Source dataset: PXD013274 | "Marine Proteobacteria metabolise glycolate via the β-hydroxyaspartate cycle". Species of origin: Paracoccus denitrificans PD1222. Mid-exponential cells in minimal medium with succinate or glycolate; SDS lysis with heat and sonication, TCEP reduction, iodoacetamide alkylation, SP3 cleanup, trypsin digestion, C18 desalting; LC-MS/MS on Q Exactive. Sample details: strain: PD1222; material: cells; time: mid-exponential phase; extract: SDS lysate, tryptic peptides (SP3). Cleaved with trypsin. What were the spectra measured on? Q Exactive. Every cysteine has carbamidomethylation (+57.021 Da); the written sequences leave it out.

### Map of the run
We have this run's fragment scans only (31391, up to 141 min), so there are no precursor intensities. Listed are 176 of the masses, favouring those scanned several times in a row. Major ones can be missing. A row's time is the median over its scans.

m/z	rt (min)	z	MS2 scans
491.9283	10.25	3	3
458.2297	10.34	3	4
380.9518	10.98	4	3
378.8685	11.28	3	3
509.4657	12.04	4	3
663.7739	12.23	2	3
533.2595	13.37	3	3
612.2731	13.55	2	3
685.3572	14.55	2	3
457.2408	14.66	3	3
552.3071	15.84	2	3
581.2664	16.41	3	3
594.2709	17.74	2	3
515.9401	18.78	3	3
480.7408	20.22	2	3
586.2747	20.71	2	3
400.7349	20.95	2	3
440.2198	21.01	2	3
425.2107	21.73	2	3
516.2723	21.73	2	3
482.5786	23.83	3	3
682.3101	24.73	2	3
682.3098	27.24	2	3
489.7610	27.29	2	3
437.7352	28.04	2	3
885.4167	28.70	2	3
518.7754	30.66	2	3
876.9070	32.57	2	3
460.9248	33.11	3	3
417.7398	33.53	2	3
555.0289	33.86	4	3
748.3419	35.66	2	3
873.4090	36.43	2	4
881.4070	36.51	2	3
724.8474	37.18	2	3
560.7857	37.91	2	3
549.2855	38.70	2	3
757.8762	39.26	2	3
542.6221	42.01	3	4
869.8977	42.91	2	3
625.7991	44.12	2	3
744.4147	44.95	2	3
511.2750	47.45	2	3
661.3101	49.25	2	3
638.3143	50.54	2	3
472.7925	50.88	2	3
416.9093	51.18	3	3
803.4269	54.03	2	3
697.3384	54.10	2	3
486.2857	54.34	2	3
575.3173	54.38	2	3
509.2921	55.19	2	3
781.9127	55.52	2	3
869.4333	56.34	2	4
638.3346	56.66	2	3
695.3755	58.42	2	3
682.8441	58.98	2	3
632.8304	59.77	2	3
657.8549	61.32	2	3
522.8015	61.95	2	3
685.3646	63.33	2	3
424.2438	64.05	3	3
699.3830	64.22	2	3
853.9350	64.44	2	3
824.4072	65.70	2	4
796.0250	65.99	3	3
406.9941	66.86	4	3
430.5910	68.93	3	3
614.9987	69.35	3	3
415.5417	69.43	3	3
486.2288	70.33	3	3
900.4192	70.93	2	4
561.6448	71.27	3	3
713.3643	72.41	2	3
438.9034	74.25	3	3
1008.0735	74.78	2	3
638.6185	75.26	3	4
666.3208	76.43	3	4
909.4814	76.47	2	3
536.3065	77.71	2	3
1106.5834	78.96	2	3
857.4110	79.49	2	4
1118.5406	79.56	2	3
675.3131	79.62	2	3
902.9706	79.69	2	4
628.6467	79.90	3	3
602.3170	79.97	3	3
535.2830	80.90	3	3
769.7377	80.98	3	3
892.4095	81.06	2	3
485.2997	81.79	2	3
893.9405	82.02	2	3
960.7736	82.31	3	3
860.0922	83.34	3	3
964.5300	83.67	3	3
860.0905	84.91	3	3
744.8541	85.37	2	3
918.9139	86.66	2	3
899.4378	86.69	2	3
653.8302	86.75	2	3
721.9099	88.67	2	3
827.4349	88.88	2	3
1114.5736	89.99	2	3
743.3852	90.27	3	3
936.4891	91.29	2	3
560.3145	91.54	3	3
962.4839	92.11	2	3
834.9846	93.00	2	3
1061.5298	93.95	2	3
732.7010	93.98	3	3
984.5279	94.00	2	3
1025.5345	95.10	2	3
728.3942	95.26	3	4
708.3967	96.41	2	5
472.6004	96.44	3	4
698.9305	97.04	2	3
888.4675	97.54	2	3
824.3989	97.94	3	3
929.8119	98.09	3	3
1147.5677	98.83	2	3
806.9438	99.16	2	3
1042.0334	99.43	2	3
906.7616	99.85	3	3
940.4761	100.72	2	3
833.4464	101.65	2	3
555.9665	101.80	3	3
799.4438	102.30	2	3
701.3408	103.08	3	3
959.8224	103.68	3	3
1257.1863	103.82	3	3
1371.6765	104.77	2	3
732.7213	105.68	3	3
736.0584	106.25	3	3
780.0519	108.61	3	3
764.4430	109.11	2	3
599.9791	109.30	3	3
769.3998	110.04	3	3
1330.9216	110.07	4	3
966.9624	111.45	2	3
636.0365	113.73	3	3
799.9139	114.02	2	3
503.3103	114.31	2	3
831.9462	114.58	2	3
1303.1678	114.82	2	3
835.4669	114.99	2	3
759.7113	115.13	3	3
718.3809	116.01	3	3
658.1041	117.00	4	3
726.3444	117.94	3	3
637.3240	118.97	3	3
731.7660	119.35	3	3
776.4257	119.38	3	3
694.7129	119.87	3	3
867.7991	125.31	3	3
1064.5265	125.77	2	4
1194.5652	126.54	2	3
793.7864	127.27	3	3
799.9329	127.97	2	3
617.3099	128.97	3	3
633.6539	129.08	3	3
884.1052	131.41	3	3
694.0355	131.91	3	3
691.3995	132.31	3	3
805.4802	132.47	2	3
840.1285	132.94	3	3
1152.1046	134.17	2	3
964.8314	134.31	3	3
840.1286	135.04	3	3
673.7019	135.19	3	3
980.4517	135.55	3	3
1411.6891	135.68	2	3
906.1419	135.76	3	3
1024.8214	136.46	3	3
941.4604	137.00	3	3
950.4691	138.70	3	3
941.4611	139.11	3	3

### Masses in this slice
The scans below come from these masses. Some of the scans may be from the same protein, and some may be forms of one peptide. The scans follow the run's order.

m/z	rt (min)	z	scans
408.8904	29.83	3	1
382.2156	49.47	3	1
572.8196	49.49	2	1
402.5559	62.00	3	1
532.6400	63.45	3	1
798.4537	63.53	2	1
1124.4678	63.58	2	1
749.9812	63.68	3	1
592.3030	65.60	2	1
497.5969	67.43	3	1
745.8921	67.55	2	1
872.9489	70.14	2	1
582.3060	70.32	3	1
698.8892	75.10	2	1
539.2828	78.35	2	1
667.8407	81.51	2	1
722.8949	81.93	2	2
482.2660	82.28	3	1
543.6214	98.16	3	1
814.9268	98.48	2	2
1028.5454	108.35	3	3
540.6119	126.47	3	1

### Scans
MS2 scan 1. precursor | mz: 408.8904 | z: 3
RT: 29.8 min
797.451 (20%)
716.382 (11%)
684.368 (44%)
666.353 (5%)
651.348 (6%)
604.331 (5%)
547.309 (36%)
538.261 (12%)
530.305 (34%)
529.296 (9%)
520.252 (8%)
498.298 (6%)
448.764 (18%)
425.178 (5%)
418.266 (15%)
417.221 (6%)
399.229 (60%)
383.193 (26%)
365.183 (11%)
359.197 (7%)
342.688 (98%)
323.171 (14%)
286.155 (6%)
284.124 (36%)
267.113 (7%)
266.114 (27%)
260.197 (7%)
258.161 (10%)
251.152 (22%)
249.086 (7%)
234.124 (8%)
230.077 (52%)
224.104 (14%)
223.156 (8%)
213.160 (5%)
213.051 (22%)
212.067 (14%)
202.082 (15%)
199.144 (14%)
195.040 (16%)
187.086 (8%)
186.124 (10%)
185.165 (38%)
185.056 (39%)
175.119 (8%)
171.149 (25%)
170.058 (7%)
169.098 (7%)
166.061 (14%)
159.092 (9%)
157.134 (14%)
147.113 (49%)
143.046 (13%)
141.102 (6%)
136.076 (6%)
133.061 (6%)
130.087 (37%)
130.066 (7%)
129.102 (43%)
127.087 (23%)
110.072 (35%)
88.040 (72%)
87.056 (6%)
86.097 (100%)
Peptide call: DNVVIHEGTLK
Conf.: secure, 99%
Protein: Translation initiation factor IF-2 (infB, A1B587)
Fragment annotation:
86.097,imm L/I
342.688,y6++
88.040,a1
399.229,y7++
230.077,b2
147.113,y1
684.368,y6
129.102,y1-H2O
185.165,int. VI-CO
130.087,y1-NH3
547.309,y5
110.072,imm H
171.149,int. VV-CO
251.152,int. IH
213.051,b2-NH3
797.451,y7
448.764,y8++
202.082,a2
418.266,y4
212.067,b2-H2O
199.144,int. VV
529.296,y5-H2O
223.156,int. IH-CO
260.197,y2
498.298,y9++
87.056,imm N
213.160,int. VI
666.353,y6-H2O
425.178,int. HEGT

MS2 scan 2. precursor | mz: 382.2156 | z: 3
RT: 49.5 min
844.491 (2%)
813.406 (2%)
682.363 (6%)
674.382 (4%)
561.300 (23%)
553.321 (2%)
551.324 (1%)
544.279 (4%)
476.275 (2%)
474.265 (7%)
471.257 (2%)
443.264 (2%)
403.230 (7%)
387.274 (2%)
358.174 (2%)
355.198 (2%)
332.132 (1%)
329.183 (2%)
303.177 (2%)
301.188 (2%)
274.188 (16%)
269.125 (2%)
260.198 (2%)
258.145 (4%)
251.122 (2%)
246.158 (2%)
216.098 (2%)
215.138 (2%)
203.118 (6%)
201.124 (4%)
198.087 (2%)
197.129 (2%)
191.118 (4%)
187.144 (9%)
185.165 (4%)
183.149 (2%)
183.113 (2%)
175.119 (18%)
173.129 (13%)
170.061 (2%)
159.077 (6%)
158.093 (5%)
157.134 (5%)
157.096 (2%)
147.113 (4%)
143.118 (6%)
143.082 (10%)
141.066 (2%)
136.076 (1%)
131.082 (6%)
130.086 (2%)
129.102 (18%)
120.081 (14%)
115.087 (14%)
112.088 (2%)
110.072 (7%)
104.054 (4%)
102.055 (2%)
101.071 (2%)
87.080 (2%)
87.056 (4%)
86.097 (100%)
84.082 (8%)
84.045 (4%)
Peptide call: AAASGLLSAEVR
Conf.: secure, 99%
Protein: Translation initiation factor IF-2 (infB, A1B587)
Fragment annotation:
86.097,imm L/I
561.300,y5
175.119,y1
274.188,y2
115.087,a2
173.129,int. LS-CO
143.082,b2
403.230,y3
474.265,y4
159.077,int. AS
131.082,int. AS-CO
158.093,y1-NH3
258.145,int. SGL
201.124,int. LS
674.382,y6
544.279,y5-NH3
84.045,imm E-H2O
183.113,int. LS-H2O
358.174,b5
471.257,b6
329.183,y6-NH3++
443.264,a6
112.088,imm R-NH3
216.098,int. ASG
102.055,imm E
198.087,int. ASG-H2O
141.066,int. AS-H2O
844.491,y8

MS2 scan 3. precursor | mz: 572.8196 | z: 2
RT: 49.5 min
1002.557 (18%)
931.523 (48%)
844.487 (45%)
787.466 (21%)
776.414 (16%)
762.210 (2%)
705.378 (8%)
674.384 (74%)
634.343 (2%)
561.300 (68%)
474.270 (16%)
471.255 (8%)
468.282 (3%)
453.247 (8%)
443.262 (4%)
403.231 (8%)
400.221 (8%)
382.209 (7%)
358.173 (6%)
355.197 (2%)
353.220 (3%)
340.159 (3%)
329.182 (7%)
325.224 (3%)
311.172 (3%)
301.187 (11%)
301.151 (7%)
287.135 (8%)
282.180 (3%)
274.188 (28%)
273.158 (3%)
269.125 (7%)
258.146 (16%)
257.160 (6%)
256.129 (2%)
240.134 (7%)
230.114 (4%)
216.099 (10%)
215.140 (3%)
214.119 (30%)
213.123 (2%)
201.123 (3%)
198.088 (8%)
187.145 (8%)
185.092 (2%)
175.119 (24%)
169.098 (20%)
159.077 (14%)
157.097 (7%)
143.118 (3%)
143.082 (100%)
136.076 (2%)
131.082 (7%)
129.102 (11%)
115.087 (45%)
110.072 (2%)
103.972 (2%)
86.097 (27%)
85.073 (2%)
Same neutral mass as scan 2, in a different charge state and at about the same time. Shared peaks include that scan's b6, y1, y2, y3, y4, y5, y6 and y8.
Peptide call: AAASGLLSAEVR
Conf.: secure, 99%
Protein: Translation initiation factor IF-2 (infB, A1B587)
Fragment annotation:
143.082,b2
674.384,y6
561.300,y5
931.523,y9
115.087,a2
844.487,y8
214.119,b3
274.188,y2
86.097,imm L/I
175.119,y1
787.466,y7
1002.557,y10
474.270,y4
258.146,int. SGL
159.077,int. AS
216.099,int. ASG
198.088,int. ASG-H2O
287.135,int. AASG
453.247,b6-H2O
471.255,b6
403.231,y3
240.134,int. SGL-H2O
329.182,y6-NH3++
131.082,int. AS-CO
301.151,b4
358.173,b5
257.160,y2-NH3
443.262,a6
230.114,int. AAS
340.159,b5-H2O
201.123,int. LS
273.158,a4

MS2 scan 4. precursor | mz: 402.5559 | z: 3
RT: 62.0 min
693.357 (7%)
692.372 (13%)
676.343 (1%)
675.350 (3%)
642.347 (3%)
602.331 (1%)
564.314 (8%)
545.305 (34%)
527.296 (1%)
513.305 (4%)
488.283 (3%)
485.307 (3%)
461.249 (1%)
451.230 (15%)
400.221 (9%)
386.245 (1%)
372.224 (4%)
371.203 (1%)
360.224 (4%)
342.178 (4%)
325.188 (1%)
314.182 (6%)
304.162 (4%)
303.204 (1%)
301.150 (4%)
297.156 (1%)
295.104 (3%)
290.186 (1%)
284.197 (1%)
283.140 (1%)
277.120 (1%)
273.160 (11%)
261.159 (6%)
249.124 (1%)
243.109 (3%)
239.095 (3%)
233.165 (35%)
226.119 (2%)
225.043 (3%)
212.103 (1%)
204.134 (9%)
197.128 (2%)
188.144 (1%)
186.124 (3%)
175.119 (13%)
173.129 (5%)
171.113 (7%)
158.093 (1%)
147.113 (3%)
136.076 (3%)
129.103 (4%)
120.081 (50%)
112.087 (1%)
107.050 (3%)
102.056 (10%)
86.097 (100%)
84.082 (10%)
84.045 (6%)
Peptide call: KGDVIEIFER
Conf.: secure, 99%
Protein: Translation initiation factor IF-2 (infB, A1B587)
Fragment annotation:
86.097,imm L/I
120.081,imm F
233.165,int. IF-CO
451.230,y3
175.119,y1
273.160,a3
84.082,imm K-NH3
102.056,imm E
400.221,b4
564.314,y4
693.357,y5
84.045,imm E-H2O
261.159,int. IF
304.162,y2
513.305,b5
301.150,b3
372.224,a4
642.347,b6
186.124,b2
675.350,y5-H2O
485.307,a5
226.119,y3++
283.140,b3-H2O
112.087,imm R-NH3
158.093,y1-NH3
277.120,int. FE
249.124,int. FE-CO

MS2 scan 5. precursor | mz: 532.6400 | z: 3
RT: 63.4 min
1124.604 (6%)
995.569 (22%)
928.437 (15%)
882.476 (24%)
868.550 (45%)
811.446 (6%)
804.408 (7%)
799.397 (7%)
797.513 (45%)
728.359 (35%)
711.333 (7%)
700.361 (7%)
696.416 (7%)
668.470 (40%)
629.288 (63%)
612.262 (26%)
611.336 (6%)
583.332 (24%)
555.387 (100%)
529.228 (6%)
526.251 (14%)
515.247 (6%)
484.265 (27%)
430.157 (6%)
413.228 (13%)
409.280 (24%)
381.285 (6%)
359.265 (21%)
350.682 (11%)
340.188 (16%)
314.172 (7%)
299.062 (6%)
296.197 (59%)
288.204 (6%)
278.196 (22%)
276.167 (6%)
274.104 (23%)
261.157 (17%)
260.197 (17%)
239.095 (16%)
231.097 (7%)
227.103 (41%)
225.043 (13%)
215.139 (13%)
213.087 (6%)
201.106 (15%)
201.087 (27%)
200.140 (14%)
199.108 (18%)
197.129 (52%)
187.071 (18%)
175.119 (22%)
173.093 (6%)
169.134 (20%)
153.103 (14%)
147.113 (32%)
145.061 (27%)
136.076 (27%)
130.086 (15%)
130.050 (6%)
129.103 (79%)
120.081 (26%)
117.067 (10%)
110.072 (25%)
Peptide call: AKADENVAELPVVIK
Conf.: secure, 99%
Protein: Translation initiation factor IF-2 (infB, A1B587)
Fragment annotation:
555.387,y5
129.103,y1-H2O
629.288,b6
296.197,int. PVV
868.550,y8
797.513,y7
668.470,y6
728.359,b7
147.113,y1
612.262,b6-NH3
409.280,int. LPVV
278.196,y5++
359.265,y3
260.197,y2
340.188,int. ELP
130.086,y1-NH3
928.437,b9
200.140,b2
711.333,b7-NH3
700.361,a7
314.172,int. AEL
799.397,b8
430.157,int. ADEN
515.247,b5

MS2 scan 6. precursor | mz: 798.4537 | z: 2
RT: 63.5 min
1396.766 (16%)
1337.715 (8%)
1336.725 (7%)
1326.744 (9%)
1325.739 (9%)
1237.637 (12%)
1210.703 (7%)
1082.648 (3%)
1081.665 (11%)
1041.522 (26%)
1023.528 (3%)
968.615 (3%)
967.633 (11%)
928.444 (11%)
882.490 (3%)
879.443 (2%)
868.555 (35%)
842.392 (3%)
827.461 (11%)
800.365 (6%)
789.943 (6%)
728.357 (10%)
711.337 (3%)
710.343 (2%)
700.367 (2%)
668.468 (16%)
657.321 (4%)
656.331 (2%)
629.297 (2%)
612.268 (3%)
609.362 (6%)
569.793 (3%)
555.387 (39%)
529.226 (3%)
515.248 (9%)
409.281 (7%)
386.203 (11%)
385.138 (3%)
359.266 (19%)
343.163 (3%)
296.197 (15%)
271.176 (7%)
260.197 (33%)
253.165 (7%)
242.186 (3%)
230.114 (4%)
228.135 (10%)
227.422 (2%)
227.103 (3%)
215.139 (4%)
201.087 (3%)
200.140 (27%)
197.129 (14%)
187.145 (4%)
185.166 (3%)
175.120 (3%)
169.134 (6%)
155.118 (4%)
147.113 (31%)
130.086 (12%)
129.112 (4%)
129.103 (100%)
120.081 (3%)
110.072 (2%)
Same neutral mass as scan 5, in a different charge state and at about the same time. Recurring here: that scan's b7, b9, y1, y2, y3, y5, y6 and y8.
Peptide call: AKADENVAELPVVIK
Conf.: secure, 99%
Protein: Translation initiation factor IF-2 (infB, A1B587)
Fragment annotation:
129.103,y1-H2O
555.387,y5
868.555,y8
260.197,y2
147.113,y1
200.140,b2
1041.522,b10
359.266,y3
1396.766,y13
668.468,y6
296.197,int. PVV
197.129,int. PV
130.086,y1-NH3
1237.637,b12
1081.665,y10
967.633,y9
928.444,b9
386.203,b4
728.357,b7
1326.744,y12 iso1
1325.739,y12
515.248,b5
409.281,int. LPVV
1336.725,b13
271.176,b3
253.165,b3-H2O
1210.703,y11
169.134,int. PV-CO
789.943,parent-NH3++
343.163,int. ENV
201.087,int. AE
569.793,b11++
612.268,b6-NH3
1023.528,b10-H2O
711.337,b7-NH3
242.186,y2-H2O
710.343,b7-H2O
629.297,b6
700.367,a7

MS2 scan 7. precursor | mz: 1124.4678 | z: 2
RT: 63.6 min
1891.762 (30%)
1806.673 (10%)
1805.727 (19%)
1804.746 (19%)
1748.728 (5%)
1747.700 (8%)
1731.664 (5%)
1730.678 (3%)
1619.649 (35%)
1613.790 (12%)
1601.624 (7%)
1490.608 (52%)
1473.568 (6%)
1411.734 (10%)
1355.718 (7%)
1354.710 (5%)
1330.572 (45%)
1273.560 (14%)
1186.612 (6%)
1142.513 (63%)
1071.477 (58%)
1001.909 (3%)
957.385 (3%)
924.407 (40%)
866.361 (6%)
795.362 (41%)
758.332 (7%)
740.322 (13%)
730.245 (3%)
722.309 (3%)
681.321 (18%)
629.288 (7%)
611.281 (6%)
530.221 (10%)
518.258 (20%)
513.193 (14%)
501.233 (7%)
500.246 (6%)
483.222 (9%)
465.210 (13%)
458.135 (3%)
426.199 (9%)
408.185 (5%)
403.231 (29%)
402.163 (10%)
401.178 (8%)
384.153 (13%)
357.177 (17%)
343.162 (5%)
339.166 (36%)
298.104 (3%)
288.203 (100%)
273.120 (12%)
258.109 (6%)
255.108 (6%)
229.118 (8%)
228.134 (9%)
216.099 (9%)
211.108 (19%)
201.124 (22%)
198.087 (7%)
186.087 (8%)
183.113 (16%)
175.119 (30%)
Peptide call: EVQSGQECGMAFENYDDIR
Conf.: secure, 99%
Protein: Translation initiation factor IF-2 (infB, A1B587)
Fragment annotation:
288.203,y2
1142.513,y9
1071.477,y8
1490.608,y12
1330.572,y11
795.362,y6
924.407,y7
339.166,b3-H2O
1619.649,y13
1891.762,y16
175.119,y1
403.231,y3
201.124,a2
518.258,y4
211.108,b2-H2O
681.321,y5
357.177,b3
1273.560,y10
740.322,b7-H2O
273.120,int. QSG
402.163,int. SGQE
483.222,b5-H2O
216.099,int. QS
228.134,int. VQ
426.199,b4-H2O
401.178,int. QSGQ
186.087,int. GQ
1747.700,y14
229.118,b2
198.087,int. QS-H2O
1601.624,y13-H2O
758.332,b7
501.233,b5
629.288,b6
500.246,y4-H2O
258.109,int. QE
611.281,b6-H2O
1473.568,y12-NH3
255.108,int. QSG-H2O
1001.909,y17-NH3++
1730.678,b15

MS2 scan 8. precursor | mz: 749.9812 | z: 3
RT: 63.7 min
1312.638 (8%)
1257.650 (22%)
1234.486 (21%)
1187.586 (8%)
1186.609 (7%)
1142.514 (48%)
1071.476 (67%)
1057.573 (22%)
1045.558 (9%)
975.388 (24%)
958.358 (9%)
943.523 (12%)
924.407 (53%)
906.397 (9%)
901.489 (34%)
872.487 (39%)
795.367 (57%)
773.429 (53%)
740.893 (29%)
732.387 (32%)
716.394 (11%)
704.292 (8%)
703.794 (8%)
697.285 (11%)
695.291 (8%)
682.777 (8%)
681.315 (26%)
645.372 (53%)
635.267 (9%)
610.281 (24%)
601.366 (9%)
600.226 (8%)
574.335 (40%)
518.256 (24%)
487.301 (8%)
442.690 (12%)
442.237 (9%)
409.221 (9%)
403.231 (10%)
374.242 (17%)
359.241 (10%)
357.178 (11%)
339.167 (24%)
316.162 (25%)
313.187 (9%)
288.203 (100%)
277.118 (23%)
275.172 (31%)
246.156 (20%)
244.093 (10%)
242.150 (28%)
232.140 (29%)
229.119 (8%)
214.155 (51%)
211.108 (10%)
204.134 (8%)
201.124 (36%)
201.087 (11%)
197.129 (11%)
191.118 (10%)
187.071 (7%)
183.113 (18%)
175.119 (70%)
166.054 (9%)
Same neutral mass as scan 7, at another charge and at about the same time. Recurring here: scan 7's y2, y3, y4, y5, y6, y7, y8 and y9.
Peptide call: EVQSGQECGMAFENYDDIR
Conf.: secure, 99%
Protein: Translation initiation factor IF-2 (infB, A1B587)
Fragment annotation:
288.203,y2
175.119,y1
1071.476,y8
795.367,y6
924.407,y7
1142.514,y9
201.124,a2
681.315,y5
339.167,b3-H2O
975.388,b9
518.256,y4
277.118,int. FE
357.178,b3
403.231,y3
211.108,b2-H2O
244.093,int. EN
958.358,b9-NH3
906.397,y7-H2O
229.119,b2
Likely co-fragmented peptide: QIAENAGVDGAVVAGK [z=2] - y2 204.134, b2 242.150, y3 275.172, b3 313.187, y4 374.242, y7 601.366, y8 716.394, y10 872.487, y11 943.523, y12 1057.573, y13 1186.609, y14 1257.650

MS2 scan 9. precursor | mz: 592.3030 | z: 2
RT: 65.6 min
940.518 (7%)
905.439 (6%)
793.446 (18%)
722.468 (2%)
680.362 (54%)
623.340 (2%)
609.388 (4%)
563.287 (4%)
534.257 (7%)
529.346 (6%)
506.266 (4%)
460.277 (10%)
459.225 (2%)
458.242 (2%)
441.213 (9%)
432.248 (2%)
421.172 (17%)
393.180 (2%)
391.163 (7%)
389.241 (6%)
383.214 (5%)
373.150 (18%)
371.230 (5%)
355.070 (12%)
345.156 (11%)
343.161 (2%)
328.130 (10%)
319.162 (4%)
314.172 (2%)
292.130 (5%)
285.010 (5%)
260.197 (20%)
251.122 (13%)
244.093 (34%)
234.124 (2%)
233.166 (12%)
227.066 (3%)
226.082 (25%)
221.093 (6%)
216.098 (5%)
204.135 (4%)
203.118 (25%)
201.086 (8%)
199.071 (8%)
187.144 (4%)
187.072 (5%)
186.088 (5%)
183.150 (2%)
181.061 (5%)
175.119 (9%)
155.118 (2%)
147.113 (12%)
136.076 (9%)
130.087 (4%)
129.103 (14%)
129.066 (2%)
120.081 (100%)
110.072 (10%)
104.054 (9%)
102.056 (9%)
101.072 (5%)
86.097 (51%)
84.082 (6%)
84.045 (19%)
Peptide call: ENFIGYAEIK
Conf.: secure, 99%
Protein: Translation initiation factor IF-2 (infB, A1B587)
Fragment annotation:
120.081,imm F
680.362,y6
86.097,imm L/I
244.093,b2
226.082,b2-H2O
260.197,y2
84.045,imm E-H2O
793.446,y7
373.150,b3-H2O
421.172,int. GYAE
129.103,y1-H2O
147.113,y1
460.277,y4
136.076,imm Y
102.056,a1
201.086,int. AE
391.163,b3
940.518,y8
84.082,imm K-NH3
221.093,int. GY
389.241,y3
371.230,y3-H2O
292.130,int. GYA
216.098,a2
130.087,y1-NH3
227.066,b2-NH3
623.340,y5
314.172,int. AEI

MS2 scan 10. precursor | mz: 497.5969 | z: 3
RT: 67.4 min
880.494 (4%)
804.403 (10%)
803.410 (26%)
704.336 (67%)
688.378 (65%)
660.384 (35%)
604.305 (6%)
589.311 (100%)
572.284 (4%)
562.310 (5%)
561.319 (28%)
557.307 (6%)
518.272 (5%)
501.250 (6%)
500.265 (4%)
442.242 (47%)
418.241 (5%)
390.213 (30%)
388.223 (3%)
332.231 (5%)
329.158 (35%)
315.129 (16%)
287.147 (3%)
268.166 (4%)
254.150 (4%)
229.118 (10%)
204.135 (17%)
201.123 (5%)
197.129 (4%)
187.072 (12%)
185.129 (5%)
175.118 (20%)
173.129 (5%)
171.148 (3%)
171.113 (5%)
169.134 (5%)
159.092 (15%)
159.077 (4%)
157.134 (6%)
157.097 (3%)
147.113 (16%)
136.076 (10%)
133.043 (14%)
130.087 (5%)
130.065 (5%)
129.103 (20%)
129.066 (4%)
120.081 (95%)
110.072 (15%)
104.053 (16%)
Peptide call: RGDIFVVGEQWGK
Conf.: secure, 99%
Protein: Translation initiation factor IF-2 (infB, A1B587)
Fragment annotation:
589.311,b5
120.081,imm F
704.336,y6
688.378,b6
442.242,b4
329.158,b3
660.384,a6
390.213,y3
561.319,a5
803.410,y7
129.103,y1-H2O
204.135,y2
147.113,y1
315.129,int. GEQ
159.092,imm W
187.072,int. GE
229.118,int. DI
501.250,y4-NH3
130.087,y1-NH3
518.272,y4
201.123,int. DI-CO
572.284,b5-NH3
159.077,int. GE-CO
500.265,y4-H2O
157.097,int. VG

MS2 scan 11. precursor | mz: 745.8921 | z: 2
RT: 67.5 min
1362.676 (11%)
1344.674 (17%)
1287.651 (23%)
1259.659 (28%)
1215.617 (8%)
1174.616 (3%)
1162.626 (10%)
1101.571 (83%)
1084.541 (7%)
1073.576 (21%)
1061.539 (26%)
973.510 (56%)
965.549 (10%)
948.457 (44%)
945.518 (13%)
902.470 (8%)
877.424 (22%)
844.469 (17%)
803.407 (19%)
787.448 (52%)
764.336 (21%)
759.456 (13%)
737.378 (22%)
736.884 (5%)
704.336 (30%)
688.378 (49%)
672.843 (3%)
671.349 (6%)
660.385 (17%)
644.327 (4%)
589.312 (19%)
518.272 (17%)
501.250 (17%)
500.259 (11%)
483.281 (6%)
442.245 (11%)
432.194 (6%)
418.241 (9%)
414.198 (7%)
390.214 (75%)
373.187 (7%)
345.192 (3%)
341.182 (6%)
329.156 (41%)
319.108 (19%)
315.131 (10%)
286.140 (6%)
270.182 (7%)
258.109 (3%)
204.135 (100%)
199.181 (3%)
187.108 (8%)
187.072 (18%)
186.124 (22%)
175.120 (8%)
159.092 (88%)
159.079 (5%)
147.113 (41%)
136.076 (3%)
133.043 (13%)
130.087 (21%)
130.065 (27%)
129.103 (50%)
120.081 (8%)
Same neutral mass as scan 10, in a different charge state and at about the same time. Shared peaks include that scan's b5, b6, y1, y2, y3, y4, y6 and y7.
Peptide call: RGDIFVVGEQWGK
Conf.: secure, 99%
Protein: Translation initiation factor IF-2 (infB, A1B587)
Fragment annotation:
204.135,y2
159.092,imm W
1101.571,b10
390.214,y3
973.510,b9
787.448,b7
129.103,y1-H2O
688.378,b6
147.113,y1
329.156,b3
704.336,y6
1259.659,a11
1287.651,b11
186.124,y2-H2O
737.378,parent-NH3++
1073.576,a10
130.087,y1-NH3
803.407,y7
589.312,b5
187.072,int. GE
501.250,y4-NH3
660.385,a6
1344.674,b12
844.469,b8
518.272,y4
759.456,a7
945.518,a9
442.245,b4
500.259,y4-H2O
315.131,int. GEQ
1162.626,y10
902.470,y8
187.108,y2-NH3
120.081,imm F
373.187,y3-NH3
1084.541,b10-NH3
414.198,int. VGEQ
286.140,int. GDI
671.349,b6-NH3
736.884,parent-H2O++
644.327,b11++
258.109,int. EQ
672.843,b12++
Likely co-fragmented peptide: TGCLLALCADAATR [z=2] - y1 175.120, b3 319.108, y4 418.241, b4 432.194, y7 764.336, y8 877.424, y9 948.457, y10 1061.539

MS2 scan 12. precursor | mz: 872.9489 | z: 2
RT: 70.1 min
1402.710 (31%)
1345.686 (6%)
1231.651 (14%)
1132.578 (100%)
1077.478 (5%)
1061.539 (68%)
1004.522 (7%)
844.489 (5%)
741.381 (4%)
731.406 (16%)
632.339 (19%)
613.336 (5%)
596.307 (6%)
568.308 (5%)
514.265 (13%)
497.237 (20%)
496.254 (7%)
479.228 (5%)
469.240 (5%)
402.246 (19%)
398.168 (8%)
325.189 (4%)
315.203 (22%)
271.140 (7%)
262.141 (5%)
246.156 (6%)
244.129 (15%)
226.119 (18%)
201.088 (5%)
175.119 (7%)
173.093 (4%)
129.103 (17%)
Peptide call: VSGVGNVAGCLVTEGVAR
Conf.: probable, 90%
Protein: Translation initiation factor IF-2 (infB, A1B587)
Fragment annotation:
1132.578,y11
1061.539,y10
1402.710,y14
497.237,b6-NH3
632.339,y6
402.246,y4
226.119,b3-H2O
731.406,y7
244.129,b3
1231.651,y12
514.265,b6
175.119,y1
1004.522,y9
271.140,int. VGN
496.254,b6-H2O
246.156,y2
1345.686,y13
596.307,b7-NH3
844.489,y8
613.336,b7
325.189,b4-H2O
741.381,b9

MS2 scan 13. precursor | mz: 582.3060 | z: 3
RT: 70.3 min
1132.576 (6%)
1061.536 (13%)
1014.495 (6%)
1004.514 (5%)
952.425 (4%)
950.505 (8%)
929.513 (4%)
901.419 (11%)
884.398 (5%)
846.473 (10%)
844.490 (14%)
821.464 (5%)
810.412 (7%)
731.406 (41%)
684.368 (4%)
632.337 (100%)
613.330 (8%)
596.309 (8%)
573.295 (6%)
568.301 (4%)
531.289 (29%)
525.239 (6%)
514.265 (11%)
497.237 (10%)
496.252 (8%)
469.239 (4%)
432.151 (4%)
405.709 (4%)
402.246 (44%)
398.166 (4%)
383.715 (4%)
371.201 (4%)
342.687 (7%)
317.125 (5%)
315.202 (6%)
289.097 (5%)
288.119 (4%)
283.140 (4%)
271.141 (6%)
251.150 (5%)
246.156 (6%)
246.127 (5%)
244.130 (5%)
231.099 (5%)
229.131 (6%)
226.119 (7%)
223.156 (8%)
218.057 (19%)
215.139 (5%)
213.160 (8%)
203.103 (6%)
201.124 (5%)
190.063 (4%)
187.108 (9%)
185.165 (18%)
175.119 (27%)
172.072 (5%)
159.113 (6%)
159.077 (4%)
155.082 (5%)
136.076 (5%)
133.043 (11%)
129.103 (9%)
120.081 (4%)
Same neutral mass as scan 12, in a different charge state and at about the same time. The peaks in common include scan 12's y2, y4, y6, y7, y8, y9, y10 and y11.
Peptide call: VSGVGNVAGCLVTEGVAR
Conf.: secure, 99%
Protein: Translation initiation factor IF-2 (infB, A1B587)
Fragment annotation:
632.337,y6
402.246,y4
731.406,y7
531.289,y5
175.119,y1
185.165,int. LV-CO
844.490,y8
1061.536,y10
514.265,b6
901.419,b10
133.043,imm C(cam)
497.237,b6-NH3
187.108,b2
613.330,b7
496.252,b6-H2O
596.309,b7-NH3
213.160,int. LV
226.119,b3-H2O
159.113,a2
271.141,int. VGN
229.131,y2-NH3
203.103,int. TE-CO
1014.495,b11
1132.576,y11
246.156,y2
231.099,int. TE
201.124,int. VT
244.130,b3
1004.514,y9
289.097,int. AGC
884.398,b10-NH3
172.072,int. GN
288.119,int. TEG
684.368,b8

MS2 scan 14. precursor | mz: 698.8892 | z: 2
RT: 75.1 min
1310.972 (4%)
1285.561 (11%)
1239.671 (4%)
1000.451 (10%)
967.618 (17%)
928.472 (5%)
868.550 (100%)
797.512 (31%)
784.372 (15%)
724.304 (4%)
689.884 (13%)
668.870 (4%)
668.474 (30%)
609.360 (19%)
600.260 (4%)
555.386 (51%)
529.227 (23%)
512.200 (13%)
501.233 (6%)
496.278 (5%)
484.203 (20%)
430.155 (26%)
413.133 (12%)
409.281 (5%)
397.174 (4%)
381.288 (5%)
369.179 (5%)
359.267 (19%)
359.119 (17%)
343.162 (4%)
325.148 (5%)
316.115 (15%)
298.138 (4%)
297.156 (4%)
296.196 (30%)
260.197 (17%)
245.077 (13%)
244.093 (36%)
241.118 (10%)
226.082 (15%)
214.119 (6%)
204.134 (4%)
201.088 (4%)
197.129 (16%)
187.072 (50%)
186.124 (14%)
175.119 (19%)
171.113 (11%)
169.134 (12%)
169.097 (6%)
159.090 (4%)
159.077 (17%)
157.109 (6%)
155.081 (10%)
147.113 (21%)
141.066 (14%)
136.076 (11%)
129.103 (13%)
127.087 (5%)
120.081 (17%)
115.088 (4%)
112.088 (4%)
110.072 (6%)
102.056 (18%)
Compared with scan 6, this peptide measures about 199.13 Da lighter. The peaks in common include that scan's y1, y2, y3, y5, y6, y8 and y9. Shifted by that mass: that scan's b4 to 187.072 (b2 here), b5 to 316.115 (b3 here), b7 to 529.227 (b5 here).
Peptide call: ADENVAELPVVIK
Conf.: secure, 99%
Protein: Translation initiation factor IF-2 (infB, A1B587)
Fragment annotation:
868.550,y8
555.386,y5
187.072,b2
244.093,int. EN
797.512,y7
668.474,y6
296.196,int. PVV
430.155,b4
529.227,b5
147.113,y1
359.267,y3
102.056,imm E
159.077,a2
260.197,y2
967.618,y9
359.119,int. DEN
197.129,int. PV
316.115,b3
226.082,int. EN-H2O
186.124,int. NV-CO
245.077,int. DE
512.200,b5-NH3
129.103,y1-H2O
689.884,parent-H2O++
169.134,int. PV-CO
413.133,b4-NH3
171.113,int. VA
214.119,int. NV
501.233,a5
409.281,int. LPVV
325.148,int. ENV-H2O
343.162,int. ENV
201.088,int. AE
600.260,b6

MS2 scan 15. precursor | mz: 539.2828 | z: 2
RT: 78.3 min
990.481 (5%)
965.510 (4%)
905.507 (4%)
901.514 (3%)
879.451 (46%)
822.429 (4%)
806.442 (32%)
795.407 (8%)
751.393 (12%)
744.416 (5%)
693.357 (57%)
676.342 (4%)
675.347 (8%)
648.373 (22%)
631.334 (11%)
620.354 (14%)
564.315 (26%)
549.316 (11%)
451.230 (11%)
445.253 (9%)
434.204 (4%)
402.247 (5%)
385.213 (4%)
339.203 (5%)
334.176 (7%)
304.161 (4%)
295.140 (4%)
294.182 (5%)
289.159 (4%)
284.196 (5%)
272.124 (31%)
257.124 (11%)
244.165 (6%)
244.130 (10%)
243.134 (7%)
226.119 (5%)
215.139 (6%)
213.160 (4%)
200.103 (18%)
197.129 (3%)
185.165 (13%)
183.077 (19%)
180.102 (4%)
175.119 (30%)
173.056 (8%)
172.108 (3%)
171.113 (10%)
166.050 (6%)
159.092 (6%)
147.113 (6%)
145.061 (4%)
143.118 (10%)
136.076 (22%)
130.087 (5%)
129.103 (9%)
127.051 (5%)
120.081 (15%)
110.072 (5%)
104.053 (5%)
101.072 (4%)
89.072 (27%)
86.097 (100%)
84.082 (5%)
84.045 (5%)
Compared with scan 4, the neutral mass is about 128.09 Da lighter. Recurring here: that scan's y1, y2, y3, y4 and y5. Shifted by that mass: that scan's b3 to 173.056 (b2 here), b4 to 272.124 (b3 here).
Peptide call: GDVIEIFER
Conf.: secure, 99%
Protein: Translation initiation factor IF-2 (infB, A1B587)
Fragment annotation:
86.097,imm L/I
693.357,y5
806.442,y6
272.124,b3
175.119,y1
564.315,y4
120.081,imm F
185.165,int. VI-CO
451.230,y3
244.130,a3
173.056,b2
675.347,y5-H2O
243.134,int. IE
215.139,int. IE-CO
84.045,imm E-H2O
213.160,int. VI
905.507,y7
304.161,y2
434.204,y3-NH3
145.061,a2
Likely co-fragmented peptide: IGIM[+15.9949]PGSIFK [z=2] - y1 147.113, b2 171.113, b3 284.196, y2 294.182, y6 648.373, y7 795.407, y9 965.510

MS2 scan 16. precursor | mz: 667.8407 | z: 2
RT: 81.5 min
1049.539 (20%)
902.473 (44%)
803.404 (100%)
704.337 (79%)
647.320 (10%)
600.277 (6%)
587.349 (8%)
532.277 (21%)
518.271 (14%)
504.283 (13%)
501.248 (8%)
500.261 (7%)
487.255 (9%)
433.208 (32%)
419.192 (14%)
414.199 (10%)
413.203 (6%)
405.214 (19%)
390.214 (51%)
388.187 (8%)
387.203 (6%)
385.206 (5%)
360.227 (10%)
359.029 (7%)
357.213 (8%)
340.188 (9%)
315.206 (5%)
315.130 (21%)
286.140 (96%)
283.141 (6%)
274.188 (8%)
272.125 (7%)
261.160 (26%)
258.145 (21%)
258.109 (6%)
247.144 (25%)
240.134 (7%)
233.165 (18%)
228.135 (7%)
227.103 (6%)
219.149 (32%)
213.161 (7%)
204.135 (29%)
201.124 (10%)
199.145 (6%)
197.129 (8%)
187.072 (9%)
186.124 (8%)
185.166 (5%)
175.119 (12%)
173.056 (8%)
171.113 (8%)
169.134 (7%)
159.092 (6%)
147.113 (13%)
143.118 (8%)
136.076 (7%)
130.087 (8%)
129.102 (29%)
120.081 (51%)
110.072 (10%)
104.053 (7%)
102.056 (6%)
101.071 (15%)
Relative to scan 10, this peptide measures about 156.10 Da lighter. Recurring here: scan 10's y1, y2, y3, y4, y6 and y7. Moved by the same mass: that scan's b3 to 173.056 (b2 here), b4 to 286.140 (b3 here), b5 to 433.208 (b4 here), b6 to 532.277 (b5 here).
Peptide call: GDIFVVGEQWGK
Conf.: secure, 99%
Protein: Translation initiation factor IF-2 (infB, A1B587)
Fragment annotation:
803.404,y7
286.140,b3
704.337,y6
390.214,y3
120.081,imm F
902.473,y8
219.149,int. FV-CO
433.208,b4
129.102,y1-H2O
204.135,y2
261.160,int. IF
247.144,int. FV
258.145,a3
315.130,int. GEQ
532.277,b5
1049.539,y9
405.214,a4
233.165,int. IF-CO
101.071,imm Q
518.271,y4
147.113,y1
504.283,a5
414.199,int. VGEQ
360.227,int. IFV
647.320,y5
187.072,int. GE
186.124,y2-H2O
173.056,b2
130.087,y1-NH3
501.248,y4-NH3
500.261,y4-H2O
258.109,int. EQ
159.092,imm W
199.145,int. VV
102.056,imm E
385.206,int. VVGE

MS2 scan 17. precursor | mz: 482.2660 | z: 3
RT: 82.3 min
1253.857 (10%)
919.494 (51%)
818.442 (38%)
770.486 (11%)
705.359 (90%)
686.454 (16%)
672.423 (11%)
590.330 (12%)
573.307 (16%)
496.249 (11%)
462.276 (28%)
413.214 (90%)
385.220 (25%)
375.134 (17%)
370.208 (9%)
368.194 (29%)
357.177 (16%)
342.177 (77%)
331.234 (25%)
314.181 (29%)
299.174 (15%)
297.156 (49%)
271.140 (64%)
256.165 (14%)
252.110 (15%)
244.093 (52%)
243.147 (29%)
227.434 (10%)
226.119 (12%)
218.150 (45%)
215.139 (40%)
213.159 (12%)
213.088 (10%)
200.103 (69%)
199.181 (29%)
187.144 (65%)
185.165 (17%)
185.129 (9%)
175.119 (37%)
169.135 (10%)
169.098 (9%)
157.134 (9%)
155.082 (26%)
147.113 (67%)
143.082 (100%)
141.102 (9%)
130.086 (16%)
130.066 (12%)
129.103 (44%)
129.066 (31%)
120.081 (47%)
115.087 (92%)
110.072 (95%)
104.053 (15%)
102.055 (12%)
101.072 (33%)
Peptide call: AAAGAAITLDQMLAK
Conf.: probable, 95%
Protein: Translation initiation factor IF-2 (infB, A1B587)
Fragment annotation:
143.082,b2
115.087,a2
705.359,y6
413.214,b6
342.177,b5
200.103,int. AAG
147.113,y1
187.144,int. IT-CO
271.140,b4
244.093,int. DQ
919.494,y8
218.150,y2
129.103,y1-H2O
215.139,int. IT
818.442,y7
101.072,imm Q
129.066,int. AG
243.147,a4
314.181,a5
462.276,y4
385.220,a6
331.234,y3
375.134,int. DQM
357.177,int. LDQ
130.086,y1-NH3
573.307,y5-NH3
104.053,imm M
256.165,int. AAI
590.330,y5
157.134,int. AI-CO
185.129,int. AI

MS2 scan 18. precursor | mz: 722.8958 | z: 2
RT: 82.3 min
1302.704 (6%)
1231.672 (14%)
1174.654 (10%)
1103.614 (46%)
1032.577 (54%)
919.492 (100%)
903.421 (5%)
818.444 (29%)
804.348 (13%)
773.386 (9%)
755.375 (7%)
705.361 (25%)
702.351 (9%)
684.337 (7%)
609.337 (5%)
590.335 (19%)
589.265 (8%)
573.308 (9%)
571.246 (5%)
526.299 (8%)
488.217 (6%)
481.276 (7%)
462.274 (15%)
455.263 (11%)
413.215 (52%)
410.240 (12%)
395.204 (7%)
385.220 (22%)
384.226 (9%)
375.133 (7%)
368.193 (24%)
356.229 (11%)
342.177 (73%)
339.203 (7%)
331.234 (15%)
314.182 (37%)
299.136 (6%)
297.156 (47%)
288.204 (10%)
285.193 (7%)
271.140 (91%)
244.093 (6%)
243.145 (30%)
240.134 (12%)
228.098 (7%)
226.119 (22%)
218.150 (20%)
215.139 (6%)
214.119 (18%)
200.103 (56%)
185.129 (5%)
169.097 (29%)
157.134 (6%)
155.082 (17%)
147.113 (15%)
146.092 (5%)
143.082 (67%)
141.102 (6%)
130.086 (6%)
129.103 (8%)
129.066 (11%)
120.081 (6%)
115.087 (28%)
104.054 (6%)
The same neutral mass as scan 17, at another charge and at about the same time. Recurring here: that scan's y1, y2, y3, y4, y5, y6, y7 and y8.
Peptide call: AAAGAAITLDQMLAK
Conf.: secure, 98%
Protein: Translation initiation factor IF-2 (infB, A1B587)
Fragment annotation:
919.492,y8
271.140,b4
342.177,b5
143.082,b2
200.103,int. AAG
1032.577,y9
413.215,b6
1103.614,y10
314.182,a5
243.145,a4
818.444,y7
115.087,a2
705.361,y6
385.220,a6
218.150,y2
590.335,y5
214.119,b3
331.234,y3
147.113,y1
462.274,y4
1231.672,y12
129.066,int. AG
1174.654,y11
573.308,y5-NH3
129.103,y1-H2O
526.299,b7
395.204,b6-H2O
375.133,int. DQM
157.134,int. AI-CO
488.217,int. LDQM
244.093,int. DQ
215.139,int. IT
104.054,imm M
1302.704,y13
130.086,y1-NH3
185.129,int. AI
609.337,b8-H2O

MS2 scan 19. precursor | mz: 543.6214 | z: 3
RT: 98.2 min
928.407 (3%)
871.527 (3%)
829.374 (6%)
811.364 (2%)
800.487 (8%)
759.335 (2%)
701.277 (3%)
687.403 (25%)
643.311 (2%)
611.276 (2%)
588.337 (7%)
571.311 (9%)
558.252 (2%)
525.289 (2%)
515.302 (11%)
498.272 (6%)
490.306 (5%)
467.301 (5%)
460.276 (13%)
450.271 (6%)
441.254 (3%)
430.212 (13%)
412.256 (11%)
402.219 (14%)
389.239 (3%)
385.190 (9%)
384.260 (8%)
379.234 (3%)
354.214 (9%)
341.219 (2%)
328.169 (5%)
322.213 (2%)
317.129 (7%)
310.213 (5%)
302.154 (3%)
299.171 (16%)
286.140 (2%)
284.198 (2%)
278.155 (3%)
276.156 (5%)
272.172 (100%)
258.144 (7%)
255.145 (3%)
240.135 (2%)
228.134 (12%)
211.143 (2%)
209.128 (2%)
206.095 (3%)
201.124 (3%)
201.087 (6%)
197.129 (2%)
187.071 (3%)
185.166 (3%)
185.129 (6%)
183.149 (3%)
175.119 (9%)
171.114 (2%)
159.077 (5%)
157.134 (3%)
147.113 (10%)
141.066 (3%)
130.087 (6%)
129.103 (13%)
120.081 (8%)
Peptide call: ADVQGSAEAIVQALEK
Conf.: secure, 99%
Protein: Translation initiation factor IF-2 (infB, A1B587)
Fragment annotation:
687.403,y6
299.171,int. VQA
129.103,y1-H2O
460.276,y4
412.256,int. AIVQ
147.113,y1
571.311,y5-NH3
800.487,y7
588.337,y5
258.144,a3
130.087,y1-NH3
829.374,b9
159.077,a2
276.156,y2
187.071,b2
389.239,y3
871.527,y8
611.276,b7-H2O
341.219,int. IVQ
284.198,int. AIV
811.364,b9-H2O
286.140,b3
558.252,b6

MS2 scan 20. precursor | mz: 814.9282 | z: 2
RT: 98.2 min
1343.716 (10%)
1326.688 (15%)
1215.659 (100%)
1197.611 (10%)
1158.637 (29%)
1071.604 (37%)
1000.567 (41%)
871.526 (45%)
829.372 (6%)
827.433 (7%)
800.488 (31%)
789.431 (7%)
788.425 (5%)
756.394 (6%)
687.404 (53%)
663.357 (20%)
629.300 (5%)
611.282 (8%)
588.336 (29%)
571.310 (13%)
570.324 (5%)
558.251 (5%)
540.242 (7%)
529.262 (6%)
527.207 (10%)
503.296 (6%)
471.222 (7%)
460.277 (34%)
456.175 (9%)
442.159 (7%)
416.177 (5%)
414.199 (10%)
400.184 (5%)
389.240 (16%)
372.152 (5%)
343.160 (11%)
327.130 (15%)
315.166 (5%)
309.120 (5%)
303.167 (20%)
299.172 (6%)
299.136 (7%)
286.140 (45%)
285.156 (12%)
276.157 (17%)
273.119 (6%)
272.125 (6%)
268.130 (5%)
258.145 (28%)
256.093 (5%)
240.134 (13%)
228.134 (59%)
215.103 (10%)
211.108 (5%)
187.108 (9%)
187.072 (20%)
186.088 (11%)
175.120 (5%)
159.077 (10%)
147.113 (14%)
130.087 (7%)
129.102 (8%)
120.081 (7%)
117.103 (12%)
The same neutral mass as scan 19, in a different charge state and at about the same time. Shared peaks include scan 19's y1, y2, y3, y4, y5, y6, y7 and y8.
Peptide call: ADVQGSAEAIVQALEK
Conf.: secure, 99%
Protein: Translation initiation factor IF-2 (infB, A1B587)
Fragment annotation:
1215.659,y12
228.134,int. VQ
687.404,y6
871.526,y8
286.140,b3
1000.567,y9
1071.604,y10
460.277,y4
800.488,y7
1158.637,y11
588.336,y5
258.145,a3
663.357,y13-H2O++
187.072,b2
276.157,y2
389.240,y3
1326.688,y13-NH3
147.113,y1
571.310,y5-NH3
285.156,int. VQG
343.160,int. DVQ
186.088,int. QG
414.199,b4
215.103,int. DV
1343.716,y13
159.077,a2
187.108,int. DV-CO
611.282,b7-H2O
129.102,y1-H2O
471.222,b5
540.242,b6-H2O
130.087,y1-NH3
299.172,int. VQA
829.372,b9
272.125,int. AEA
273.119,int. QGS
400.184,int. DVQG
268.130,b3-H2O
570.324,y5-H2O
558.251,b6

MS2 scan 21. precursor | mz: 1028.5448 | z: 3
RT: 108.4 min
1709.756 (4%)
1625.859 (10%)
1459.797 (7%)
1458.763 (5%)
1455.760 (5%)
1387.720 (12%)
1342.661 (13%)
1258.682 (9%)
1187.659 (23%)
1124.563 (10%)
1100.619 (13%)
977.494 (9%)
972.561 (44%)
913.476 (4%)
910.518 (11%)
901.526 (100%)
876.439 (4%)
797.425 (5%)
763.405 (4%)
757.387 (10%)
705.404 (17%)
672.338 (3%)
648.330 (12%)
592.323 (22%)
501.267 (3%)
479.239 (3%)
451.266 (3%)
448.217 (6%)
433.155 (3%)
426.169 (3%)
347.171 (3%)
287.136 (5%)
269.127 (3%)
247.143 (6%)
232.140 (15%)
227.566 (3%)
Peptide call: VLHYGVGAITESDIGLAEASQAPVIGFNVR
Conf.: probable, 90%
Protein: Translation initiation factor IF-2 (infB, A1B587)
Fragment annotation:
901.526,y8
972.561,y9
1187.659,y11
592.323,y5
705.404,y6
1100.619,y10
1342.661,b13
1387.720,y13
910.518,b9
1625.859,b16
1258.682,y12
1455.760,b14
1458.763,y14
287.136,int. ASQ
797.425,b8
913.476,b18++
451.266,y8++
433.155,int. TESD

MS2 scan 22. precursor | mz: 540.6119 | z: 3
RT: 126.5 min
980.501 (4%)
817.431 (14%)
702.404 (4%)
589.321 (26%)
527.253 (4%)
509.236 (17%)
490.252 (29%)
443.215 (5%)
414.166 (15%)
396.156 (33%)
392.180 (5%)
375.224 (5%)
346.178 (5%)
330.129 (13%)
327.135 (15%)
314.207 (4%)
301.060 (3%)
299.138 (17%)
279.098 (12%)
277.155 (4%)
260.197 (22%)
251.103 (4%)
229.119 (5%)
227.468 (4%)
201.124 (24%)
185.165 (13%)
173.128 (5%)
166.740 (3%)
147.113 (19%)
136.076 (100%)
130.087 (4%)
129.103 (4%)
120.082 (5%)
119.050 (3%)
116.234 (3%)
Peptide call: YYSIIYDLVDDIK
Conf.: secure, 99%
Protein: Translation initiation factor IF-2 (infB, A1B587)
Fragment annotation:
136.076,imm Y
396.156,b3-H2O
490.252,y4
589.321,y5
201.124,int. SI
260.197,y2
147.113,y1
299.138,a2
509.236,b4-H2O
327.135,b2
414.166,b3
817.431,y7
330.129,int. VDD
279.098,int. YD
229.119,int. DL
173.128,int. SI-CO
392.180,int. IYD
443.215,int. DLVD
375.224,y3
702.404,y6
527.253,b4
277.155,int. IY
129.103,y1-H2O
251.103,int. YS
314.207,int. SII
980.501,y8
130.087,y1-NH3

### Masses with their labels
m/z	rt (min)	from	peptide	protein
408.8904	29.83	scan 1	DNVVIHEGTLK	infB
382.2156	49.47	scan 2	AAASGLLSAEVR	infB
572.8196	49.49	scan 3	AAASGLLSAEVR	infB
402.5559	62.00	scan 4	KGDVIEIFER	infB
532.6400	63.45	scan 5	AKADENVAELPVVIK	infB
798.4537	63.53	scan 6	AKADENVAELPVVIK	infB
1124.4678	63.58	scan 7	EVQSGQECGMAFENYDDIR	infB
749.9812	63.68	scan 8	EVQSGQECGMAFENYDDIR	infB
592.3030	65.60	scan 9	ENFIGYAEIK	infB
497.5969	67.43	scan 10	RGDIFVVGEQWGK	infB
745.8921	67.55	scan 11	RGDIFVVGEQWGK	infB
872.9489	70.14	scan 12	VSGVGNVAGCLVTEGVAR	infB
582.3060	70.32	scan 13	VSGVGNVAGCLVTEGVAR	infB
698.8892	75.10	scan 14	ADENVAELPVVIK	infB
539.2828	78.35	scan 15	GDVIEIFER	infB
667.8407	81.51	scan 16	GDIFVVGEQWGK	infB
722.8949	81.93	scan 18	AAAGAAITLDQMLAK	infB
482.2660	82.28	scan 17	AAAGAAITLDQMLAK	infB
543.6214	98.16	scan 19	ADVQGSAEAIVQALEK	infB
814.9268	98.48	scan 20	ADVQGSAEAIVQALEK	infB
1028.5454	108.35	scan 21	VLHYGVGAITESDIGLAEASQAPVIGFNVR	infB
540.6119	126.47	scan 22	YYSIIYDLVDDIK	infB

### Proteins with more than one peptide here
- Scans 1, 2, 3, 4, 5, 6, 7, 8, 9, 10, 11, 12, 13, 14, 15, 16, 17, 18, 19, 20, 21 and 22: 15 peptides of Translation initiation factor IF-2 (infB, A1B587). These scans cover residues 551-563, 624-669, 679-708, 726-760, 765-782, 792-802 and 813-841 of its 848 residues.